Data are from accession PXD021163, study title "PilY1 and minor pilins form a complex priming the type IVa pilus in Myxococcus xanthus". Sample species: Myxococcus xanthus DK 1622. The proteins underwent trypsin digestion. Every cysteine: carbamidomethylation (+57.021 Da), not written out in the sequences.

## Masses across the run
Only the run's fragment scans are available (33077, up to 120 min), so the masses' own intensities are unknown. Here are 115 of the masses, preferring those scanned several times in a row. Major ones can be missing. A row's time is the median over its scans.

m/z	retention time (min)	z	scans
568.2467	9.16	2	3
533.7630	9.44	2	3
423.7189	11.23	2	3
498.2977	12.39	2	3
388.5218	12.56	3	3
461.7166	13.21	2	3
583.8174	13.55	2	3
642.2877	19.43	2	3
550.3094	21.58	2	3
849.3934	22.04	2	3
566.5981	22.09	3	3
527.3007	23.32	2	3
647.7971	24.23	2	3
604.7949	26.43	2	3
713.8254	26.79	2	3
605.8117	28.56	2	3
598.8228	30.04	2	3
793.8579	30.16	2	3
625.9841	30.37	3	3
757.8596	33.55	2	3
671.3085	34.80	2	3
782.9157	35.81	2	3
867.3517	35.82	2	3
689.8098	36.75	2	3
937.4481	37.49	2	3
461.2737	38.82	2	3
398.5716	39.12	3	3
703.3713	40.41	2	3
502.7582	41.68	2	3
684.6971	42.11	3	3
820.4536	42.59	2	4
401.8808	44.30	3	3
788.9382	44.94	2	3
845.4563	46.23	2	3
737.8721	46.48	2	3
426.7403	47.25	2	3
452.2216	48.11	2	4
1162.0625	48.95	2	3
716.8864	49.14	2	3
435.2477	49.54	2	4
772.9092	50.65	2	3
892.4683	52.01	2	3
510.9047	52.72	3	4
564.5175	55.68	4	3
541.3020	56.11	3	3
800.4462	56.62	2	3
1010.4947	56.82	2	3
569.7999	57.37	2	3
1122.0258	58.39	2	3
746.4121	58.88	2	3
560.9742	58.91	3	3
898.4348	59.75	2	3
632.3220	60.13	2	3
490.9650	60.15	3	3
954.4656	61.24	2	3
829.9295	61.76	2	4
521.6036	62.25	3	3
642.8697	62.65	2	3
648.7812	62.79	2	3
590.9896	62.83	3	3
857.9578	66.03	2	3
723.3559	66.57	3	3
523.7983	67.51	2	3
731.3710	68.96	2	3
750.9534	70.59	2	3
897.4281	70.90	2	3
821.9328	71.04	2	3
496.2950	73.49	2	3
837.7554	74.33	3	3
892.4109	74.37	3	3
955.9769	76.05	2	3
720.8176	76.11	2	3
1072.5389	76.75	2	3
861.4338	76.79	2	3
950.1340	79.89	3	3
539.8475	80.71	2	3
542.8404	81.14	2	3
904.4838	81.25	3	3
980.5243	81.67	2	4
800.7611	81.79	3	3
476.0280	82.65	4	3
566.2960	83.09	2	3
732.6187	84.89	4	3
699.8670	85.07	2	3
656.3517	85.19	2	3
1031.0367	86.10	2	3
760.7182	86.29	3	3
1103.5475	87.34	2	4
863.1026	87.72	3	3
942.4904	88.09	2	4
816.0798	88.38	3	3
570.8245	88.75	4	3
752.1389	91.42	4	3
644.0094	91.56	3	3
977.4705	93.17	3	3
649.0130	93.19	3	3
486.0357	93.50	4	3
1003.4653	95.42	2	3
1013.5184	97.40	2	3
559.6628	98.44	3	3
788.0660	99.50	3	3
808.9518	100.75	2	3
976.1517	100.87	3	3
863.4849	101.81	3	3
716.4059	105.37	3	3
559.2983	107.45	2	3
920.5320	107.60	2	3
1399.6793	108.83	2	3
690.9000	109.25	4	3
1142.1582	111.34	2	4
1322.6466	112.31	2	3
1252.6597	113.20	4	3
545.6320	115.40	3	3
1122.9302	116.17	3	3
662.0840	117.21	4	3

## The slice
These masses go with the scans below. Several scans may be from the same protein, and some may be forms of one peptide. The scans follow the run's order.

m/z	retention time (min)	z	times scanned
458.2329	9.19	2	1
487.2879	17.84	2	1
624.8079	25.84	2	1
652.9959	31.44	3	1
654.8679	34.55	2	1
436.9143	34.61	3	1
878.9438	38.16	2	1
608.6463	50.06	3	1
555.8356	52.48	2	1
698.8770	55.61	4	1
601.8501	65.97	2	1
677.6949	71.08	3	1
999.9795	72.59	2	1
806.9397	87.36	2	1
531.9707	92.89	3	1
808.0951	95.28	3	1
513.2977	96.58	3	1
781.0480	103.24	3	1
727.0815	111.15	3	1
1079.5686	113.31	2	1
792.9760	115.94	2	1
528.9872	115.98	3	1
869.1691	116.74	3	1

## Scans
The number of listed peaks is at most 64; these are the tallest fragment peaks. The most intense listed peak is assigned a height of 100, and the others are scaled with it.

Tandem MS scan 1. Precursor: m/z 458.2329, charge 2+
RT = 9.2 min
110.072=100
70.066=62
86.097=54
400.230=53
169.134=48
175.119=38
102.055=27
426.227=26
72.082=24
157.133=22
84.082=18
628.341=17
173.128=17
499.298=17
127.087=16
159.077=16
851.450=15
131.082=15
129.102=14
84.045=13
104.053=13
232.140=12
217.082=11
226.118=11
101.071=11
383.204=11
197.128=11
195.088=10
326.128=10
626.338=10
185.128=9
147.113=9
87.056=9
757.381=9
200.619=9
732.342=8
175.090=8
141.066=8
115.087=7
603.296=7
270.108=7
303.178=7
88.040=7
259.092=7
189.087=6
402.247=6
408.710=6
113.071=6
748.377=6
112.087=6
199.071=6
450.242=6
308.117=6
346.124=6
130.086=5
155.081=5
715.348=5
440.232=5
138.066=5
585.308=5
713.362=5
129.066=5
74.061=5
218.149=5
Assigned peaks:
70.066,immonium P
72.082,immonium V
84.045,immonium E-H2O
101.071,immonium Q
102.055,immonium E
112.087,immonium R-NH3
131.082,a_2
141.066,b_2-H2O
159.077,b_2
175.119,y_1
270.108,b_3-H2O
303.178,y_2
346.124,int(SEE)
383.204,y_3-NH3
400.230,y_3
499.298,y_4
628.341,y_5
757.381,y_6
Assignment: ASEEVPQR - fairly high
From: RNA methyltransferase, TrmH family, group 3 (MXAN_3063, Q1D7V2)

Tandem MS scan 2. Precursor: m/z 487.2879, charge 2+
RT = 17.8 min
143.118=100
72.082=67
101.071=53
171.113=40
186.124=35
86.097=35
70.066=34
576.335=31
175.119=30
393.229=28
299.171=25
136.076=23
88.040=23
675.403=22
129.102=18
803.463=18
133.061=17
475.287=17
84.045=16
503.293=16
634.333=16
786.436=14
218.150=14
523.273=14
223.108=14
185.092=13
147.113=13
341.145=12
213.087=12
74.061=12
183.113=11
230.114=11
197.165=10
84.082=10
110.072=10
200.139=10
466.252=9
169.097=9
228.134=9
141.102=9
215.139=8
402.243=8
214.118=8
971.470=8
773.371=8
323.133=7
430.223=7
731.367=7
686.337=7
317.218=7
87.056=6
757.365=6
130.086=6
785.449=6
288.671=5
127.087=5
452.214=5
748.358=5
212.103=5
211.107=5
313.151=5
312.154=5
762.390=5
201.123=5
Assigned peaks:
72.082,immonium V
74.061,immonium T
84.045,immonium Q-NH3
84.082,immonium K-NH3
101.071,immonium Q
129.102,y_1-H2O
130.086,y_1-NH3
143.118,a_2
147.113,y_1
171.113,b_2
200.139,y_2-H2O
201.123,y_2-NH3
218.150,y_2
228.134,int(VQ)
288.671,y_6 2+
299.171,b_3
317.218,y_3
393.229,y_8-H2O 2+
475.287,y_5
576.335,y_6
675.403,y_7
785.449,y_8-H2O
786.436,y_8-NH3
803.463,y_8
Assignment: AVQVTGTVAK - high
From: RNA methyltransferase, TrmH family, group 3 (MXAN_3063, Q1D7V2)
Further peaks fit a co-eluting peptide: NVDCPTSYGPGHR, 3+, precursor 487.22. Ions: y_1 175.119, b_2 214.118, y_4 466.252, y_5 523.273, y_6 686.337, y_7 773.371, y_9 971.470

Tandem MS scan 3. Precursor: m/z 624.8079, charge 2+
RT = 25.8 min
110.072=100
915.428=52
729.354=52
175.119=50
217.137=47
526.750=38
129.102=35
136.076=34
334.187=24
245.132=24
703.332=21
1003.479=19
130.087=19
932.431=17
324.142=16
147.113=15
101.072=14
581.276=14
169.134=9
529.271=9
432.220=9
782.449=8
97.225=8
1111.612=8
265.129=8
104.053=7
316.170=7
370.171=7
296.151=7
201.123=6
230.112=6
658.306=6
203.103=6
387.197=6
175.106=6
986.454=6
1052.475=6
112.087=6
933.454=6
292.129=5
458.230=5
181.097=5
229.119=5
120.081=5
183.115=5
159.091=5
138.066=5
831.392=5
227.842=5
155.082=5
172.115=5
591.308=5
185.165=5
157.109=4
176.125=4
Assigned peaks:
110.072,immonium H
112.087,immonium R-NH3
157.109,y_1-H2O
159.091,immonium W
169.134,a_2
175.119,y_1
296.151,b_5 2+
324.142,int(HW)
334.187,b_3
370.171,y_3-NH3
387.197,y_3
458.230,y_4
526.750,y_9 2+
529.271,y_5
591.308,b_5
658.306,y_6
729.354,y_7
915.428,y_8
1052.475,y_9
Assignment: PVHWAEAAPDR - high
From: CheW-like domain-containing protein (MXAN_4462, Q1D3Z0)

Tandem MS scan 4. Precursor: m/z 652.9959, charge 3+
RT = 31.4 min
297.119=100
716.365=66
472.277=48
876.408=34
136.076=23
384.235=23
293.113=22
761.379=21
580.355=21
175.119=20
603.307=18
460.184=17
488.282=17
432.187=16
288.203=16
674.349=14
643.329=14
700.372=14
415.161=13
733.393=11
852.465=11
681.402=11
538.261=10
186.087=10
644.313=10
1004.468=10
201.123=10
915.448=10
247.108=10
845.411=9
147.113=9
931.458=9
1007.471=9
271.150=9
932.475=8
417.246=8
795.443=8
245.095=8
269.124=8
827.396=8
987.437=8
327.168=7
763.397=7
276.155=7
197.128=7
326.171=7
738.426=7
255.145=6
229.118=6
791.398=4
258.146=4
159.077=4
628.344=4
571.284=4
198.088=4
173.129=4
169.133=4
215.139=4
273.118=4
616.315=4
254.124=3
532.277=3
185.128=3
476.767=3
Assigned peaks:
175.119,y_1
254.124,b_2-NH3
258.146,int(VTG)
271.150,b_2
273.118,int(TGGG)
288.203,y_2
384.235,b_3
417.246,y_3
488.282,y_4
580.355,b_5
603.307,y_5
674.349,y_6
681.402,b_6
738.426,b_7
761.379,y_7
795.443,b_8
852.465,b_9
876.408,y_8
987.437,y_9-NH3
1004.468,y_9
Assignment: NRIPVTGGGTQDSADAELR - high
From: Ig-like domain-containing protein (MXAN_4439, Q1D413)

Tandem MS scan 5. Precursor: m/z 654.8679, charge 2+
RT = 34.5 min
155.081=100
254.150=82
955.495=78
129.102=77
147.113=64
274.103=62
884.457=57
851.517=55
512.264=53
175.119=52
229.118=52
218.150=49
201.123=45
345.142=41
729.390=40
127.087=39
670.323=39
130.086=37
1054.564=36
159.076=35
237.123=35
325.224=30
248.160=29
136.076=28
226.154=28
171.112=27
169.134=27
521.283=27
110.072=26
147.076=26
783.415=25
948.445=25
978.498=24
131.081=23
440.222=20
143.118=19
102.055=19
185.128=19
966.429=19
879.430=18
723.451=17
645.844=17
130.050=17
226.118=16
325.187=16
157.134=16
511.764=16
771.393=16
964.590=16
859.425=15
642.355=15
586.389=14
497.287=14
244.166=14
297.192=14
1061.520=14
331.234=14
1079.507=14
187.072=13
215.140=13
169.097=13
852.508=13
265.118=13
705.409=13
Assigned peaks:
110.072,immonium H
129.102,y_1-H2O
130.086,y_1-NH3
131.081,a_2
147.113,y_1
159.076,b_2
201.123,y_2-NH3
218.150,y_2
274.103,b_3
331.234,y_3
345.142,b_4
440.222,b_10 2+
586.389,y_6
723.451,y_7
851.517,y_9
879.430,b_10
964.590,y_10
978.498,b_11
Assignment: SADALGAHGVVIAK - high
From: RNA methyltransferase, TrmH family, group 3 (MXAN_3063, Q1D7V2)

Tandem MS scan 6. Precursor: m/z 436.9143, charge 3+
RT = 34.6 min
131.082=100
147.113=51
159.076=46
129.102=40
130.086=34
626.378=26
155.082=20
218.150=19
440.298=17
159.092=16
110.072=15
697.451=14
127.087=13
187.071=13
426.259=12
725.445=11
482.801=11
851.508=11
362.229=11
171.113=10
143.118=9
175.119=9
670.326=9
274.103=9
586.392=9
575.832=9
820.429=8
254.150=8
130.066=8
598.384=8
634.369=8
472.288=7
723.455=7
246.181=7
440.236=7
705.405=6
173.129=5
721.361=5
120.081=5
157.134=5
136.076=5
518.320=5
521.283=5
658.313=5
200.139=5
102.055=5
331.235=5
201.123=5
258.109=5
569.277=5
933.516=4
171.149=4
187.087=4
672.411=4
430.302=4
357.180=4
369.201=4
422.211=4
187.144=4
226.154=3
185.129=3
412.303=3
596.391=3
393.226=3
Same neutral mass as scan 5, in a different charge state and at about the same time. The peaks in common include scan 5's b_2, b_3, y_1, y_2, y_3, y_6, y_7 and y_9.
Assigned peaks:
110.072,immonium H
129.102,y_1-H2O
130.086,y_1-NH3
131.082,a_2
143.118,int(LG-CO)
147.113,y_1
157.134,int(AL-CO)
159.076,b_2
171.113,int(LG)
185.129,int(AL)
187.071,int(AD)
200.139,y_2-H2O
201.123,y_2-NH3
218.150,y_2
258.109,int(ADA)
274.103,b_3
331.235,y_3
357.180,int(DALG)
362.229,y_7 2+
393.226,int(HGVV)
426.259,y_9 2+
430.302,y_4
482.801,y_10 2+
518.320,y_11 2+
575.832,y_12 2+
586.392,y_6
723.455,y_7
851.508,y_9
Assignment: SADALGAHGVVIAK - high
From: RNA methyltransferase, TrmH family, group 3 (MXAN_3063, Q1D7V2)

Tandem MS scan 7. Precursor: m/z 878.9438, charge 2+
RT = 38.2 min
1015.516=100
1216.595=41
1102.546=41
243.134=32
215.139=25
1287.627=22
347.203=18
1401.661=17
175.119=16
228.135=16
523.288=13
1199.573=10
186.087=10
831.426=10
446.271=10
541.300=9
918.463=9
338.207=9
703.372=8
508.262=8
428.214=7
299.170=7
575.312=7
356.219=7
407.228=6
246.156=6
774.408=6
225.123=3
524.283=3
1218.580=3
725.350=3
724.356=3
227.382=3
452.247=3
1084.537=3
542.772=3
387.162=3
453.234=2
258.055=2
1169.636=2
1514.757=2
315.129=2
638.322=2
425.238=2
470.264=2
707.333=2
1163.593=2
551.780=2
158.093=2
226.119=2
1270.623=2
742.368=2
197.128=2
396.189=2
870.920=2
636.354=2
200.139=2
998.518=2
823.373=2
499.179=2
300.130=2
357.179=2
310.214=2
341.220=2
Assigned peaks:
158.093,y_1-NH3
175.119,y_1
186.087,int(NA)
200.139,int(LN-CO)
215.139,a_2
225.123,b_2-H2O
228.135,int(LN)
243.134,b_2
246.156,y_2
299.170,int(LNA)
300.130,int(NAN)
338.207,b_3-H2O
341.220,int(LLN)
347.203,y_3
356.219,b_3
357.179,int(QEV)
387.162,int(NANS)
428.214,int(AQEV)
446.271,y_4
452.247,b_4-H2O
453.234,b_4-NH3
470.264,b_4
508.262,y_10 2+
523.288,b_5-H2O
541.300,b_5
542.772,y_11-H2O 2+
551.780,y_11 2+
575.312,y_5
638.322,b_6-NH3
703.372,y_6
724.356,b_7-H2O
725.350,b_7-NH3
742.368,b_7
774.408,y_7
831.426,y_8
918.463,y_9
1015.516,y_10
1084.537,y_11-H2O
1102.546,y_11
1199.573,y_12-NH3
1216.595,y_12
1287.627,y_13
1401.661,y_14
1514.757,y_15
Assignment: ELLNANSPSGAQEVTAR - high
From: Type VI secretion protein IcmF (MXAN_4804, Q1D308)

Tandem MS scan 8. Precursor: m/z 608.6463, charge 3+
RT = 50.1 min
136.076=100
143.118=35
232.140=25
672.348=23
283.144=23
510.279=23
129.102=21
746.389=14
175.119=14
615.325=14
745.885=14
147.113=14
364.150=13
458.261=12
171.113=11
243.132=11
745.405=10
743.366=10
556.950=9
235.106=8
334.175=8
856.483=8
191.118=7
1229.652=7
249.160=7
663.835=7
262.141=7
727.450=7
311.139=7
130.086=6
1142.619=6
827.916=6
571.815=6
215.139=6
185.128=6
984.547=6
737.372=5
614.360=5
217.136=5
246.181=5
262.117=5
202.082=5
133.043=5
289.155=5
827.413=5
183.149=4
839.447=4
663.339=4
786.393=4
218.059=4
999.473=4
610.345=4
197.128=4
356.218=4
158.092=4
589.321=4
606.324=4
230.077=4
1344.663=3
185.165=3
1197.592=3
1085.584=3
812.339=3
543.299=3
Assigned peaks:
129.102,y_1-H2O
130.086,y_1-NH3
136.076,immonium Y
143.118,a_2
147.113,y_1
171.113,b_2
197.128,int(PV)
202.082,int(NS)
215.139,int(EL-CO)
243.132,int(EL)
262.117,int(FN)
262.141,y_2
283.144,int(YF-CO)
311.139,int(YF)
334.175,b_3
458.261,y_4
543.299,y_9 2+
571.815,y_10 2+
606.324,y_11-H2O 2+
614.360,y_5
615.325,y_11 2+
663.339,y_12-H2O 2+
663.835,y_12-NH3 2+
672.348,y_12 2+
727.450,y_6
737.372,y_13-NH3 2+
745.885,y_13 2+
746.389,y_13 2+ 13C
827.413,y_14 2+
827.916,y_14 2+ 13C
856.483,y_7
984.547,y_8
1085.584,y_9
1142.619,y_10
1229.652,y_11
Assignment: GLYFNSGTQELRPVDK - high
From: Type VI secretion protein IcmF (MXAN_4804, Q1D308)

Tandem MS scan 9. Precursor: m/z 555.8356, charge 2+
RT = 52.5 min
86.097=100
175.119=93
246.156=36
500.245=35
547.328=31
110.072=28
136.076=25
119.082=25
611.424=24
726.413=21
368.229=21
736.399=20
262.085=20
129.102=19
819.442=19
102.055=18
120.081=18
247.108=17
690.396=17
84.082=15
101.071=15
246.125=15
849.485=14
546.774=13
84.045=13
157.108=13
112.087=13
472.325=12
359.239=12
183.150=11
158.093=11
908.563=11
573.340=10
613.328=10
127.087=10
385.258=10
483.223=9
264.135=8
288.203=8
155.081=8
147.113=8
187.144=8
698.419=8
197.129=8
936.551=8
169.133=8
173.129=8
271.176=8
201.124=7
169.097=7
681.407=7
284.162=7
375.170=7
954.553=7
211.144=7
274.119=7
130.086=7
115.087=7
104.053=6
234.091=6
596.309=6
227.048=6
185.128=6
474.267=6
Assigned peaks:
84.045,immonium E-H2O
86.097,immonium L/I
102.055,immonium E
112.087,immonium R-NH3
157.108,y_1-H2O
158.093,y_1-NH3
175.119,y_1
183.150,int(IP-CO)
211.144,int(IP)
271.176,y_2-NH3
288.203,y_2
368.229,y_3-NH3
385.258,y_3
483.223,b_4-NH3
500.245,b_4
596.309,b_5-NH3
611.424,y_5
613.328,b_5
698.419,a_6
726.413,b_6
936.551,b_8
954.553,y_8
Assignment: RVEDLIPLR - high
From: Type VI secretion protein IcmF (MXAN_4804, Q1D308)

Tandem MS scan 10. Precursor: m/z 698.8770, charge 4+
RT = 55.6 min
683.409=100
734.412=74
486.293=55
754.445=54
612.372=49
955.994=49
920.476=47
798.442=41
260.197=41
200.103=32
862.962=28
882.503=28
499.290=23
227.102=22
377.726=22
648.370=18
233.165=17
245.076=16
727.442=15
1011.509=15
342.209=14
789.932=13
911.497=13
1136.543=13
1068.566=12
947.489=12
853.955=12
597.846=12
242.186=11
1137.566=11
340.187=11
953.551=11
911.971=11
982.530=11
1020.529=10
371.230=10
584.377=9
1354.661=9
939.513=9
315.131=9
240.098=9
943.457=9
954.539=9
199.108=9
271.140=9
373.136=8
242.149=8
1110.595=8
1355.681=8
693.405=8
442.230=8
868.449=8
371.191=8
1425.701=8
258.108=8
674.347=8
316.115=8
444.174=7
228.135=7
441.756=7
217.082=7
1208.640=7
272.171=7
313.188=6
Assigned peaks:
199.108,int(PE-CO)
200.103,int(AQ)
217.082,int(DE-CO)
227.102,int(PE)
240.098,int(EQ-H2O)
242.149,int(LQ)
242.186,b_2
245.076,int(DE)
258.108,int(EQ)
260.197,y_2
271.140,int(AAQ)
313.188,int(GALA)
315.131,int(QAD)
316.115,int(ADE)
340.187,int(PEI)
342.209,b_7 2+
371.191,int(LEGA)
371.230,b_3
373.136,int(DEQ)
377.726,b_8 2+
441.756,b_9 2+
444.174,int(QADE)
486.293,y_4
499.290,b_5
584.377,a_6
597.846,y_10 2+
612.372,b_6
648.370,y_11 2+
683.409,b_7
727.442,y_6
734.412,y_13 2+
754.445,b_8
789.932,y_14-NH3 2+
798.442,y_14 2+
853.955,y_15-H2O 2+
862.962,y_15 2+
882.503,b_9
911.971,y_16-NH3 2+
920.476,y_16 2+
939.513,y_8
947.489,y_17-NH3 2+
955.994,y_17 2+
1011.509,y_18-NH3 2+
1068.566,b_11
Assignment: KLEGALAAQADEQATTVRPDLQPEIK - high
From: Type VI secretion protein IcmF (MXAN_4804, Q1D308)

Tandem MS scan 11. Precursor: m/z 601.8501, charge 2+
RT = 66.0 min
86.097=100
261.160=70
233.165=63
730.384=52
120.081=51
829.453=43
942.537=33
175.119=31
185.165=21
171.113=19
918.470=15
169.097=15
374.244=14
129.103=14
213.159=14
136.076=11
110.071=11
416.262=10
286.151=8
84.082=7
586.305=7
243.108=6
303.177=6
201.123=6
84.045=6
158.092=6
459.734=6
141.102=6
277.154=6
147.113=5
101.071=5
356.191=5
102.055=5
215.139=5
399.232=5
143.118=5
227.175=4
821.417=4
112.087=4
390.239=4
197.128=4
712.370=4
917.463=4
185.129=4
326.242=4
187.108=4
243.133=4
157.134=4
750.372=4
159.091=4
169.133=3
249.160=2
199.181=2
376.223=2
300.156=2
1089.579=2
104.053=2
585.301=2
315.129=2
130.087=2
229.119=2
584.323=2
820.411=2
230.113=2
Assigned peaks:
84.045,immonium E-H2O
86.097,immonium L/I
101.071,immonium Q
102.055,immonium E
112.087,immonium R-NH3
120.081,immonium F
143.118,int(LG-CO)
158.092,y_1-NH3
171.113,int(LG)
175.119,y_1
185.165,int(LV-CO)
201.123,int(VE-CO)
213.159,int(LV)
229.119,int(VE)
233.165,a_2
261.160,b_2
286.151,y_3-NH3
303.177,y_3
315.129,int(EGQ)
356.191,int(GQLG)
374.244,b_3
399.232,y_4-NH3
416.262,y_4
712.370,y_7-H2O
730.384,y_7
829.453,y_8
942.537,y_9
Assignment: LFLVEGQLGAR - high
From: RNA methyltransferase, TrmH family, group 3 (MXAN_3063, Q1D7V2)

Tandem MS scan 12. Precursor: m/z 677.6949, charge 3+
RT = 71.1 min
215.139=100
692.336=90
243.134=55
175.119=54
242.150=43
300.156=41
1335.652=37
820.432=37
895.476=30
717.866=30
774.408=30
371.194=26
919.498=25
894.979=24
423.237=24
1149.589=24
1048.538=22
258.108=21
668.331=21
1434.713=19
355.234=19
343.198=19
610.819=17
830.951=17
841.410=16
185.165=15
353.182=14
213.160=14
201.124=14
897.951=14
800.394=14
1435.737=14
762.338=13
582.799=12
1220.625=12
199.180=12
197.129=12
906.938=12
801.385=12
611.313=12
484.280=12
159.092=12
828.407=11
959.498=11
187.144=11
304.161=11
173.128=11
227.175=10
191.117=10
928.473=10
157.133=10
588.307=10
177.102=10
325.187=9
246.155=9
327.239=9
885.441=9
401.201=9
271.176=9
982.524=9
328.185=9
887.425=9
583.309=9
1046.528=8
Assigned peaks:
175.119,y_1
185.165,int(LV-CO)
199.180,int(LL-CO)
213.160,int(LV)
215.139,a_2
227.175,int(LL)
242.150,int(GAL)
243.134,b_2
258.108,int(EGA)
300.156,b_3
328.185,int(LVD)
343.198,a_4
353.182,b_4-H2O
355.234,int(GALL)
371.194,b_4
401.201,int(ATEV)
423.237,y_3
484.280,b_5
610.819,y_11 2+
668.331,y_12 2+
692.336,y_6
717.866,y_13 2+
774.408,y_14 2+
820.432,y_7
830.951,y_15 2+
894.979,y_17 2+
895.476,y_17 2+ 13C
919.498,y_8
959.498,y_18 2+
1048.538,y_9
1149.589,y_10
1220.625,y_11
1335.652,y_12
1434.713,y_13
Assignment: IEGALLVDATEVKPGDTFR - high
From: Membrane protein (MXAN_0289, Q1DFK4)

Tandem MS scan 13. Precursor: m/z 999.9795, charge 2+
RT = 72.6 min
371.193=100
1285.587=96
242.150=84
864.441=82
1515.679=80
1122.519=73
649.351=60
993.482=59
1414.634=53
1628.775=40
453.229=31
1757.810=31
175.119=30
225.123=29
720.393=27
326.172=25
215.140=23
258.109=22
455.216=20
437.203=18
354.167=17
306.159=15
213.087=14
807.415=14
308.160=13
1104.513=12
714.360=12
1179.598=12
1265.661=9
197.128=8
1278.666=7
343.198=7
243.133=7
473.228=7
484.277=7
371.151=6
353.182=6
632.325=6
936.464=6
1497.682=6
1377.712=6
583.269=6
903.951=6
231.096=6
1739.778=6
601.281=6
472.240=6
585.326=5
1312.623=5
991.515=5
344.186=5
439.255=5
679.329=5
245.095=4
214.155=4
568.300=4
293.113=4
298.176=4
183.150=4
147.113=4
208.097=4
Assigned peaks:
175.119,y_1
197.128,int(PV)
213.087,int(TE-H2O)
214.155,a_2
215.140,int(LT)
225.123,b_2-NH3
231.096,int(TE)
242.150,b_2
243.133,int(EL)
258.109,int(QE)
293.113,int(EY)
306.159,y_2
343.198,a_3
353.182,b_3-H2O
354.167,b_3-NH3
371.193,b_3
453.229,y_3
472.240,int(QELT)
473.228,int(ELTE)
484.277,b_4
568.300,b_5-NH3
585.326,b_5
632.325,y_5-NH3
649.351,y_5
714.360,b_6
720.393,y_6
807.415,y_7
864.441,y_8
993.482,y_9
1104.513,y_10-H2O
1122.519,y_10
1285.587,y_11
1414.634,y_12
1497.682,y_13-H2O
1515.679,y_13
1628.775,y_14
1739.778,y_15-H2O
1757.810,y_15
Assignment: LQELTEYEEGSAPVFMR - high
From: Type VI secretion protein IcmF (MXAN_4804, Q1D308)

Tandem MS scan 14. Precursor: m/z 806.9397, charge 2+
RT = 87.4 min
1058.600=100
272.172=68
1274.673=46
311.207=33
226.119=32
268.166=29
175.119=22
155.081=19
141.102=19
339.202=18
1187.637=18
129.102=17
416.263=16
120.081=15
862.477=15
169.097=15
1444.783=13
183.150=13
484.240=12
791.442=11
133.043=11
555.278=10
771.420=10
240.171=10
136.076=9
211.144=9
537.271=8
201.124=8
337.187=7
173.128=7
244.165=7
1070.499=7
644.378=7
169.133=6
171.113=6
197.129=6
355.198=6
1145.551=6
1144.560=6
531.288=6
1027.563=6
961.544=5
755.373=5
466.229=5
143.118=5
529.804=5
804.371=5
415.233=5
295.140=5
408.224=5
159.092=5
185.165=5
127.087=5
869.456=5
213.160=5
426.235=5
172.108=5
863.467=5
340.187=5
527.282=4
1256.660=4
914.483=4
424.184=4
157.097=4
Assigned peaks:
120.081,immonium F
127.087,int(PG-CO)
141.102,a_2
143.118,int(GL-CO)
155.081,int(PG)
169.097,b_2
169.133,int(PV-CO)
171.113,int(GL)
173.128,int(LS-CO)
175.119,y_1
197.129,int(PV)
201.124,int(LS)
226.119,b_3
268.166,int(PGL)
311.207,a_4
339.202,b_4
355.198,int(PGLS)
408.224,b_5-H2O
415.233,int(PVAF)
416.263,y_3
426.235,b_5
484.240,int(PGLSE)
527.282,a_6
529.804,y_9 2+
531.288,y_4
537.271,b_6-H2O
555.278,b_6
644.378,y_5
771.420,y_14 2+
791.442,y_6
862.477,y_7
961.544,y_8
1058.600,y_9
1187.637,y_10
1256.660,y_11-H2O
1274.673,y_11
1444.783,y_13
Assignment: APGLSEPVAFLDLQR - high
From: CheW-like domain-containing protein (MXAN_4462, Q1D3Z0)

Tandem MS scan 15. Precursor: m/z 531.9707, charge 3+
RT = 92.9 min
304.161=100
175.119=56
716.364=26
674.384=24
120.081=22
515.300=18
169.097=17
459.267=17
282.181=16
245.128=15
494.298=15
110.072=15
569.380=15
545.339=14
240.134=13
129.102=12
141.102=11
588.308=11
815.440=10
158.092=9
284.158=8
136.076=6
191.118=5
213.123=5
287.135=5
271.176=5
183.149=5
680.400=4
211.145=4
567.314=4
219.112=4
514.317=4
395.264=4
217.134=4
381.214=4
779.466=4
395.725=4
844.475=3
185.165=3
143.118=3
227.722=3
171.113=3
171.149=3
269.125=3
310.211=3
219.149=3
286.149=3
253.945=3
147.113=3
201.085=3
Assigned peaks:
158.092,y_1-NH3
175.119,y_1
282.181,int(PLA)
286.149,y_6-NH3 2+
395.264,int(PLAL)
459.267,y_5
567.314,b_6
588.308,y_6
674.384,y_15-H2O 2+
680.400,b_7
716.364,y_8
779.466,b_8
815.440,y_9
Assignment: LDGPLALVVGAEGAGVR - fairly high
From: RNA methyltransferase, TrmH family, group 3 (MXAN_3063, Q1D7V2)

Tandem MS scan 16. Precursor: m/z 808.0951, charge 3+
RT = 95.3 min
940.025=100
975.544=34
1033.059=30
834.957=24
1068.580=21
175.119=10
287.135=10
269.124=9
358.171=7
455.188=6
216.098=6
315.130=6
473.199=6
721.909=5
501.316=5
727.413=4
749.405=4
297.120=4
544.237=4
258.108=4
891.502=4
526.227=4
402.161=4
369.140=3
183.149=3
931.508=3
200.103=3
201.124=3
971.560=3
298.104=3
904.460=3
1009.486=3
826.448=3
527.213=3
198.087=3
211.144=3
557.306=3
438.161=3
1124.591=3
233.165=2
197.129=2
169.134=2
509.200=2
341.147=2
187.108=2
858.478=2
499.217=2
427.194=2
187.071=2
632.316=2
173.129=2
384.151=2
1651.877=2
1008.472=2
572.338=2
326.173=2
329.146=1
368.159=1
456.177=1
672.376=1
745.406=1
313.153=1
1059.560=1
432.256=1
Assigned peaks:
175.119,y_1
183.149,int(PL-CO)
187.071,int(AD)
198.087,int(SQ-H2O)
200.103,int(QA)
211.144,int(PL)
216.098,int(SQ)
258.108,int(ADA)
269.124,b_3-H2O
287.135,b_3
315.130,int(QAD)
326.173,int(PEV)
341.147,b_4-NH3
358.171,b_4
402.161,int(SQAD)
455.188,b_5-H2O
456.177,b_5-NH3
473.199,b_5
501.316,y_5
526.227,b_6-H2O
527.213,b_6-NH3
544.237,b_6
572.338,y_10 2+
672.376,y_12 2+
721.909,y_13 2+
727.413,y_7
826.448,y_15-NH3 2+
834.957,y_15 2+
891.502,y_16 2+
931.508,y_17-NH3 2+
940.025,y_17 2+
975.544,y_18 2+
1033.059,y_19 2+
1068.580,y_20 2+
1124.591,b_22 2+
1651.877,y_15-NH3
Assignment: ASQADAPLPEVAEFLRPEGGLVR - high
From: Type VI secretion protein IcmF (MXAN_4804, Q1D308)

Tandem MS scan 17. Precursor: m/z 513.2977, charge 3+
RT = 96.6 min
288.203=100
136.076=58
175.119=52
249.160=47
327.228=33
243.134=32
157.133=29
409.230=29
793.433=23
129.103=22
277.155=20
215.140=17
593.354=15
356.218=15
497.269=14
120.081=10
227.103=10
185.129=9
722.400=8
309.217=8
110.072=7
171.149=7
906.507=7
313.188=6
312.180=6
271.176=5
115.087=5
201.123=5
Assigned peaks:
110.072,immonium H
136.076,immonium Y
157.133,int(IA-CO)
175.119,y_1
185.129,int(IA)
215.140,int(LE-CO)
243.134,int(LE)
249.160,a_2
277.155,b_2
312.180,y_2
356.218,int(LEL)
409.230,y_3
593.354,y_5
722.400,y_6
793.433,y_7
906.507,y_8
Assignment: LYLELIAEALPHR - high
From: CheW-like domain-containing protein (MXAN_4462, Q1D3Z0)

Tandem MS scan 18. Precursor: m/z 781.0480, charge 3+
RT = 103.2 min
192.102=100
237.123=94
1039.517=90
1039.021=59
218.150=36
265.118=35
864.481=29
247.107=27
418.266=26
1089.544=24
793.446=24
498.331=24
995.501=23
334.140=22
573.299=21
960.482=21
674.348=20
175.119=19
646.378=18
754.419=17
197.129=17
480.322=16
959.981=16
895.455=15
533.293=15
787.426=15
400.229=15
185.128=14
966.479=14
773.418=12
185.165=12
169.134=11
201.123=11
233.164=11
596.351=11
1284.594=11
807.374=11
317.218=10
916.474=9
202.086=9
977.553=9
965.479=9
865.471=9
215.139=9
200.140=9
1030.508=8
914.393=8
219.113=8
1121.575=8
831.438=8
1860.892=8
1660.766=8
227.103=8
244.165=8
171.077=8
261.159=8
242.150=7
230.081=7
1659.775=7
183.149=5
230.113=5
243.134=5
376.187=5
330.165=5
Assigned peaks:
185.128,int(LA)
200.140,y_2-H2O
201.123,y_2-NH3
218.150,y_2
219.113,int(AF)
227.103,int(PE)
233.164,int(FL-CO)
237.123,a_2
247.107,b_2-H2O
261.159,int(FL)
265.118,b_2
317.218,y_3
330.165,int(LDT)
334.140,b_3-H2O
376.187,int(FLD)
418.266,y_4
533.293,y_5
646.378,y_6
773.418,y_13 2+
793.446,y_7
864.481,y_8
895.455,y_15 2+
959.981,y_16 2+
960.482,y_16 2+ 13C
995.501,y_17 2+
1030.508,y_18-NH3 2+
1039.021,y_18 2+
1039.517,y_18 2+ 13C
1089.544,y_19 2+
Assignment: YTSAEEDRPEWLAFLDTVAK - high
From: Type VI secretion protein IcmF (MXAN_4804, Q1D308)

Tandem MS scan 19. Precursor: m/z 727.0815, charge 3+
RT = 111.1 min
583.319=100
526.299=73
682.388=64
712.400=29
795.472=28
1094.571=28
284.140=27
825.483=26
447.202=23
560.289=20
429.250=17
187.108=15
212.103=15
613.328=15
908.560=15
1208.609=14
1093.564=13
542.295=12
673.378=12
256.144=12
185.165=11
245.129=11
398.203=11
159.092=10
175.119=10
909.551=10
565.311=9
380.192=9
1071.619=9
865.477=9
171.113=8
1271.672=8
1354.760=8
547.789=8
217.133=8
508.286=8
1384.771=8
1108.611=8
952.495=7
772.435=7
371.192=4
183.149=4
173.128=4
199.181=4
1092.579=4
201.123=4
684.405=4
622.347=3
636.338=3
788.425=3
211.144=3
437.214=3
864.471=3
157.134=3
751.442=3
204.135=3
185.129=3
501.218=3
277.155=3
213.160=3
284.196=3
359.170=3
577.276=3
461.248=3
Assigned peaks:
157.134,int(AL-CO)
159.092,immonium W
171.113,int(AV)
183.149,int(LP-CO)
185.129,int(AL)
185.165,int(VL-CO)
187.108,y_2-NH3
204.135,y_2
211.144,int(LP)
213.160,int(VL)
256.144,int(PW-CO)
277.155,int(YL)
284.140,int(PW)
284.196,int(LAV)
371.192,int(DALA)
380.192,int(PPGAG)
429.250,y_5
447.202,int(PWY)
526.299,y_6
542.295,b_6
560.289,int(LPWY)
583.319,y_7
613.328,b_7
636.338,b_12 2+
682.388,y_8
684.405,a_8
712.400,b_8
772.435,int(PWYLIV)
795.472,y_9
825.483,b_9
908.560,y_10
1071.619,y_11
1108.611,b_11
1271.672,b_12
1354.760,y_13
1384.771,b_13
Assignment: GGKDALAVLPWYLIVGPPGAGK - high
From: Type VI secretion protein IcmF (MXAN_4804, Q1D308)

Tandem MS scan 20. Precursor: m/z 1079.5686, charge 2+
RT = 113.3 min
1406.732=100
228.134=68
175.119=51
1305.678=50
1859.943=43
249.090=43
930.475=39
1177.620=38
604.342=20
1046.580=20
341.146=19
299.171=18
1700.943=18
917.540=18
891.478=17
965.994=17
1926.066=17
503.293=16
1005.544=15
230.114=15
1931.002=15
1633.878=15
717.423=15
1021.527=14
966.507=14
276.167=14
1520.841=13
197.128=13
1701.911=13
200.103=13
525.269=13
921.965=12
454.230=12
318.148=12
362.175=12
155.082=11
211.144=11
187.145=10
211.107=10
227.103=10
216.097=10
Assigned peaks:
175.119,y_1
200.103,int(QA)
211.107,b_2-NH3
216.097,int(TN)
227.103,int(PE)
228.134,b_2
230.114,int(TQ)
276.167,y_2
299.171,b_3
341.146,int(PEN)
454.230,int(PENL)
503.293,y_4
525.269,b_5
604.342,y_5
717.423,y_6
917.540,y_8
921.965,y_16-NH3 2+
930.475,y_16 2+
965.994,y_17 2+
1021.527,y_18-NH3 2+
1046.580,y_9
1177.620,y_10
1305.678,y_11
1406.732,y_12
1633.878,y_14
1859.943,y_16
1931.002,y_17
Assignment: VQAPENLTQMESLLTNLTR - fairly high
From: Type VI secretion protein IcmF (MXAN_4804, Q1D308)

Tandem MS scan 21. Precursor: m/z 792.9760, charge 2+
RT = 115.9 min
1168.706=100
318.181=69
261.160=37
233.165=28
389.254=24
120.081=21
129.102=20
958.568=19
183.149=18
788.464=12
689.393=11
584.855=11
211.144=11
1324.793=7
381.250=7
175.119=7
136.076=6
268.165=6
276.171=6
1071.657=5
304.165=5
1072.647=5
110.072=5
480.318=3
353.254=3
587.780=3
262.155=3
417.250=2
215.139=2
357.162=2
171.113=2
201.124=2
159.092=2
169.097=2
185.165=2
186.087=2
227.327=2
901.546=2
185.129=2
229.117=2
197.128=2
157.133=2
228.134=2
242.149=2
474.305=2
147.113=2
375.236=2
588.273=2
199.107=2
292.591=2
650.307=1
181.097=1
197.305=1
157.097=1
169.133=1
Assigned peaks:
120.081,immonium F
129.102,int(GV-CO)
157.097,int(GV)
169.133,int(VP-CO)
171.113,int(LG)
175.119,y_1
183.149,int(PL-CO)
197.128,int(VP)
201.124,int(IS)
211.144,int(PL)
228.134,int(QV)
233.165,a_2
261.160,b_2
268.165,int(PLG)
304.165,int(FGV)
318.181,b_3
375.236,y_3
381.250,int(PLGL)
389.254,a_4
417.250,b_4
474.305,y_4
480.318,int(PLGLV)
584.855,y_11 2+
689.393,y_6
788.464,y_7
901.546,y_8
958.568,y_9
1071.657,y_10
1168.706,y_11
1324.793,y_13
Assignment: LFGVPLGLVSQVISR - high
From: CheW-like domain-containing protein (MXAN_4462, Q1D3Z0)

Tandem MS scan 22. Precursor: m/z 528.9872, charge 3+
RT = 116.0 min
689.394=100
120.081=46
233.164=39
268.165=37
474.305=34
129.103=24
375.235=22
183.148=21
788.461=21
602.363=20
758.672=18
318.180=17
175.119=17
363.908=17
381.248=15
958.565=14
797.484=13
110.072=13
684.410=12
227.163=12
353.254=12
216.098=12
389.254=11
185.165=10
Same neutral mass as scan 21, at another charge and at about the same time. Shared peaks include scan 21's b_3, y_1, y_3, y_4, y_6, y_7 and y_9.
Assigned peaks:
120.081,immonium F
175.119,y_1
216.098,int(SQ)
233.164,a_2
268.165,int(PLG)
318.180,b_3
375.235,y_3
381.248,int(PLGL)
474.305,y_4
602.363,y_5
684.410,b_7
689.394,y_6
788.461,y_7
797.484,b_8
958.565,y_9
Assignment: LFGVPLGLVSQVISR - high
From: CheW-like domain-containing protein (MXAN_4462, Q1D3Z0)

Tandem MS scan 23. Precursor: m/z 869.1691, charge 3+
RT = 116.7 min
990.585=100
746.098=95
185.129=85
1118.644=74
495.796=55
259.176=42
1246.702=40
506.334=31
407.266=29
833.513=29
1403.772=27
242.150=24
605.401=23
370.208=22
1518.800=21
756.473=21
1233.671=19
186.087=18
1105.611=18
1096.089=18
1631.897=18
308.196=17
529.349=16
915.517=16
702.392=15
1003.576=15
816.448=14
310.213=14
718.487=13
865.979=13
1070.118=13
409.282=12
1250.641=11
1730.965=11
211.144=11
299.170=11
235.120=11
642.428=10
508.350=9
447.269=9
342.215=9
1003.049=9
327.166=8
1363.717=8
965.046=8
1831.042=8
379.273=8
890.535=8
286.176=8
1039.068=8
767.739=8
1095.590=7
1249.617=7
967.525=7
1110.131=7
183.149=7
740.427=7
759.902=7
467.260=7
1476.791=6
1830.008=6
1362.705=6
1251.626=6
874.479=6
Assigned peaks:
183.149,int(PL-CO)
185.129,b_2
186.087,int(GQ)
211.144,int(PL)
235.120,int(PH)
242.150,b_3
299.170,int(LGQ)
308.196,int(PPL)
310.213,int(PLV)
342.215,a_4
370.208,b_4
407.266,int(PPLV)
409.282,int(PLVV)
447.269,y_8 2+
467.260,b_5
495.796,y_9 2+
506.334,int(PPLVV)
508.350,int(PLVVV)
529.349,y_5
605.401,int(PPLVVV)
642.428,y_6
702.392,y_13 2+
756.473,y_7
759.902,y_14 2+
816.448,y_15 2+
865.979,y_16 2+
915.517,y_17 2+
965.046,y_18 2+
990.585,y_9
1039.068,b_20 2+
1070.118,y_20 2+
1105.611,y_10
1110.131,y_21-NH3 2+
1118.644,y_21 2+
1233.671,y_11
1403.772,y_13
1518.800,y_14
1631.897,y_15
1730.965,y_16
1830.008,y_17
Assignment: ALGQPPLVVVLDGIQDPHNLGAIIR - high
From: RNA methyltransferase, TrmH family, group 3 (MXAN_3063, Q1D7V2)

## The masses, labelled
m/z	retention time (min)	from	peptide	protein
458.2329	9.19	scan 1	ASEEVPQR	RNA methyltransferase, TrmH family, group 3 (Q1D7V2)
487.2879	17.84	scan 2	AVQVTGTVAK	RNA methyltransferase, TrmH family, group 3 (Q1D7V2)
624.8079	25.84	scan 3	PVHWAEAAPDR	CheW-like domain-containing protein (Q1D3Z0)
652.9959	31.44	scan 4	NRIPVTGGGTQDSADAELR	Ig-like domain-containing protein (Q1D413)
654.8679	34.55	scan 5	SADALGAHGVVIAK	RNA methyltransferase, TrmH family, group 3 (Q1D7V2)
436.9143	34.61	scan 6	SADALGAHGVVIAK	RNA methyltransferase, TrmH family, group 3 (Q1D7V2)
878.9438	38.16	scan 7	ELLNANSPSGAQEVTAR	Type VI secretion protein IcmF (Q1D308)
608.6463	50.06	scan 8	GLYFNSGTQELRPVDK	Type VI secretion protein IcmF (Q1D308)
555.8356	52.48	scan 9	RVEDLIPLR	Type VI secretion protein IcmF (Q1D308)
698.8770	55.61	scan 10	KLEGALAAQADEQATTVRPDLQPEIK	Type VI secretion protein IcmF (Q1D308)
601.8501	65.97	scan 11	LFLVEGQLGAR	RNA methyltransferase, TrmH family, group 3 (Q1D7V2)
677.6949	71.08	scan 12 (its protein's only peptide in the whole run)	IEGALLVDATEVKPGDTFR	Membrane protein (Q1DFK4) (rests on one peptide)
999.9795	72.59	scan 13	LQELTEYEEGSAPVFMR	Type VI secretion protein IcmF (Q1D308)
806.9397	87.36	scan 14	APGLSEPVAFLDLQR	CheW-like domain-containing protein (Q1D3Z0)
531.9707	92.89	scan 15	LDGPLALVVGAEGAGVR	RNA methyltransferase, TrmH family, group 3 (Q1D7V2)
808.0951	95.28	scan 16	ASQADAPLPEVAEFLRPEGGLVR	Type VI secretion protein IcmF (Q1D308)
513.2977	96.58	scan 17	LYLELIAEALPHR	CheW-like domain-containing protein (Q1D3Z0)
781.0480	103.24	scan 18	YTSAEEDRPEWLAFLDTVAK	Type VI secretion protein IcmF (Q1D308)
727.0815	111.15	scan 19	GGKDALAVLPWYLIVGPPGAGK	Type VI secretion protein IcmF (Q1D308)
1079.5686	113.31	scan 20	VQAPENLTQMESLLTNLTR	Type VI secretion protein IcmF (Q1D308)
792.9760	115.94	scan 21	LFGVPLGLVSQVISR	CheW-like domain-containing protein (Q1D3Z0)
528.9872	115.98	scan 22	LFGVPLGLVSQVISR	CheW-like domain-containing protein (Q1D3Z0)
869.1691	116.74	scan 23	ALGQPPLVVVLDGIQDPHNLGAIIR	RNA methyltransferase, TrmH family, group 3 (Q1D7V2)

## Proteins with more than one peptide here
- Scans 1, 2, 5, 6, 11, 15 and 23: 6 peptides of RNA methyltransferase, TrmH family, group 3 (MXAN_3063, Q1D7V2). These scans cover residues 15-22, 57-67, 124-162, 165-174 and 221-237 of its 282 residues.
- Scans 3, 14, 17, 21 and 22: 4 peptides of CheW-like domain-containing protein (MXAN_4462, Q1D3Z0). These scans cover residues 117-129, 141-151, 161-175 and 254-268 of its 271 residues.
- Scans 7, 8, 9, 10, 13, 16, 18, 19 and 20: 9 peptides of Type VI secretion protein IcmF (MXAN_4804, Q1D308). These scans cover residues 58-83, 104-125, 171-190, 353-368, 475-483, 486-502, 769-787, 841-857 and 986-1008 of its 1231 residues.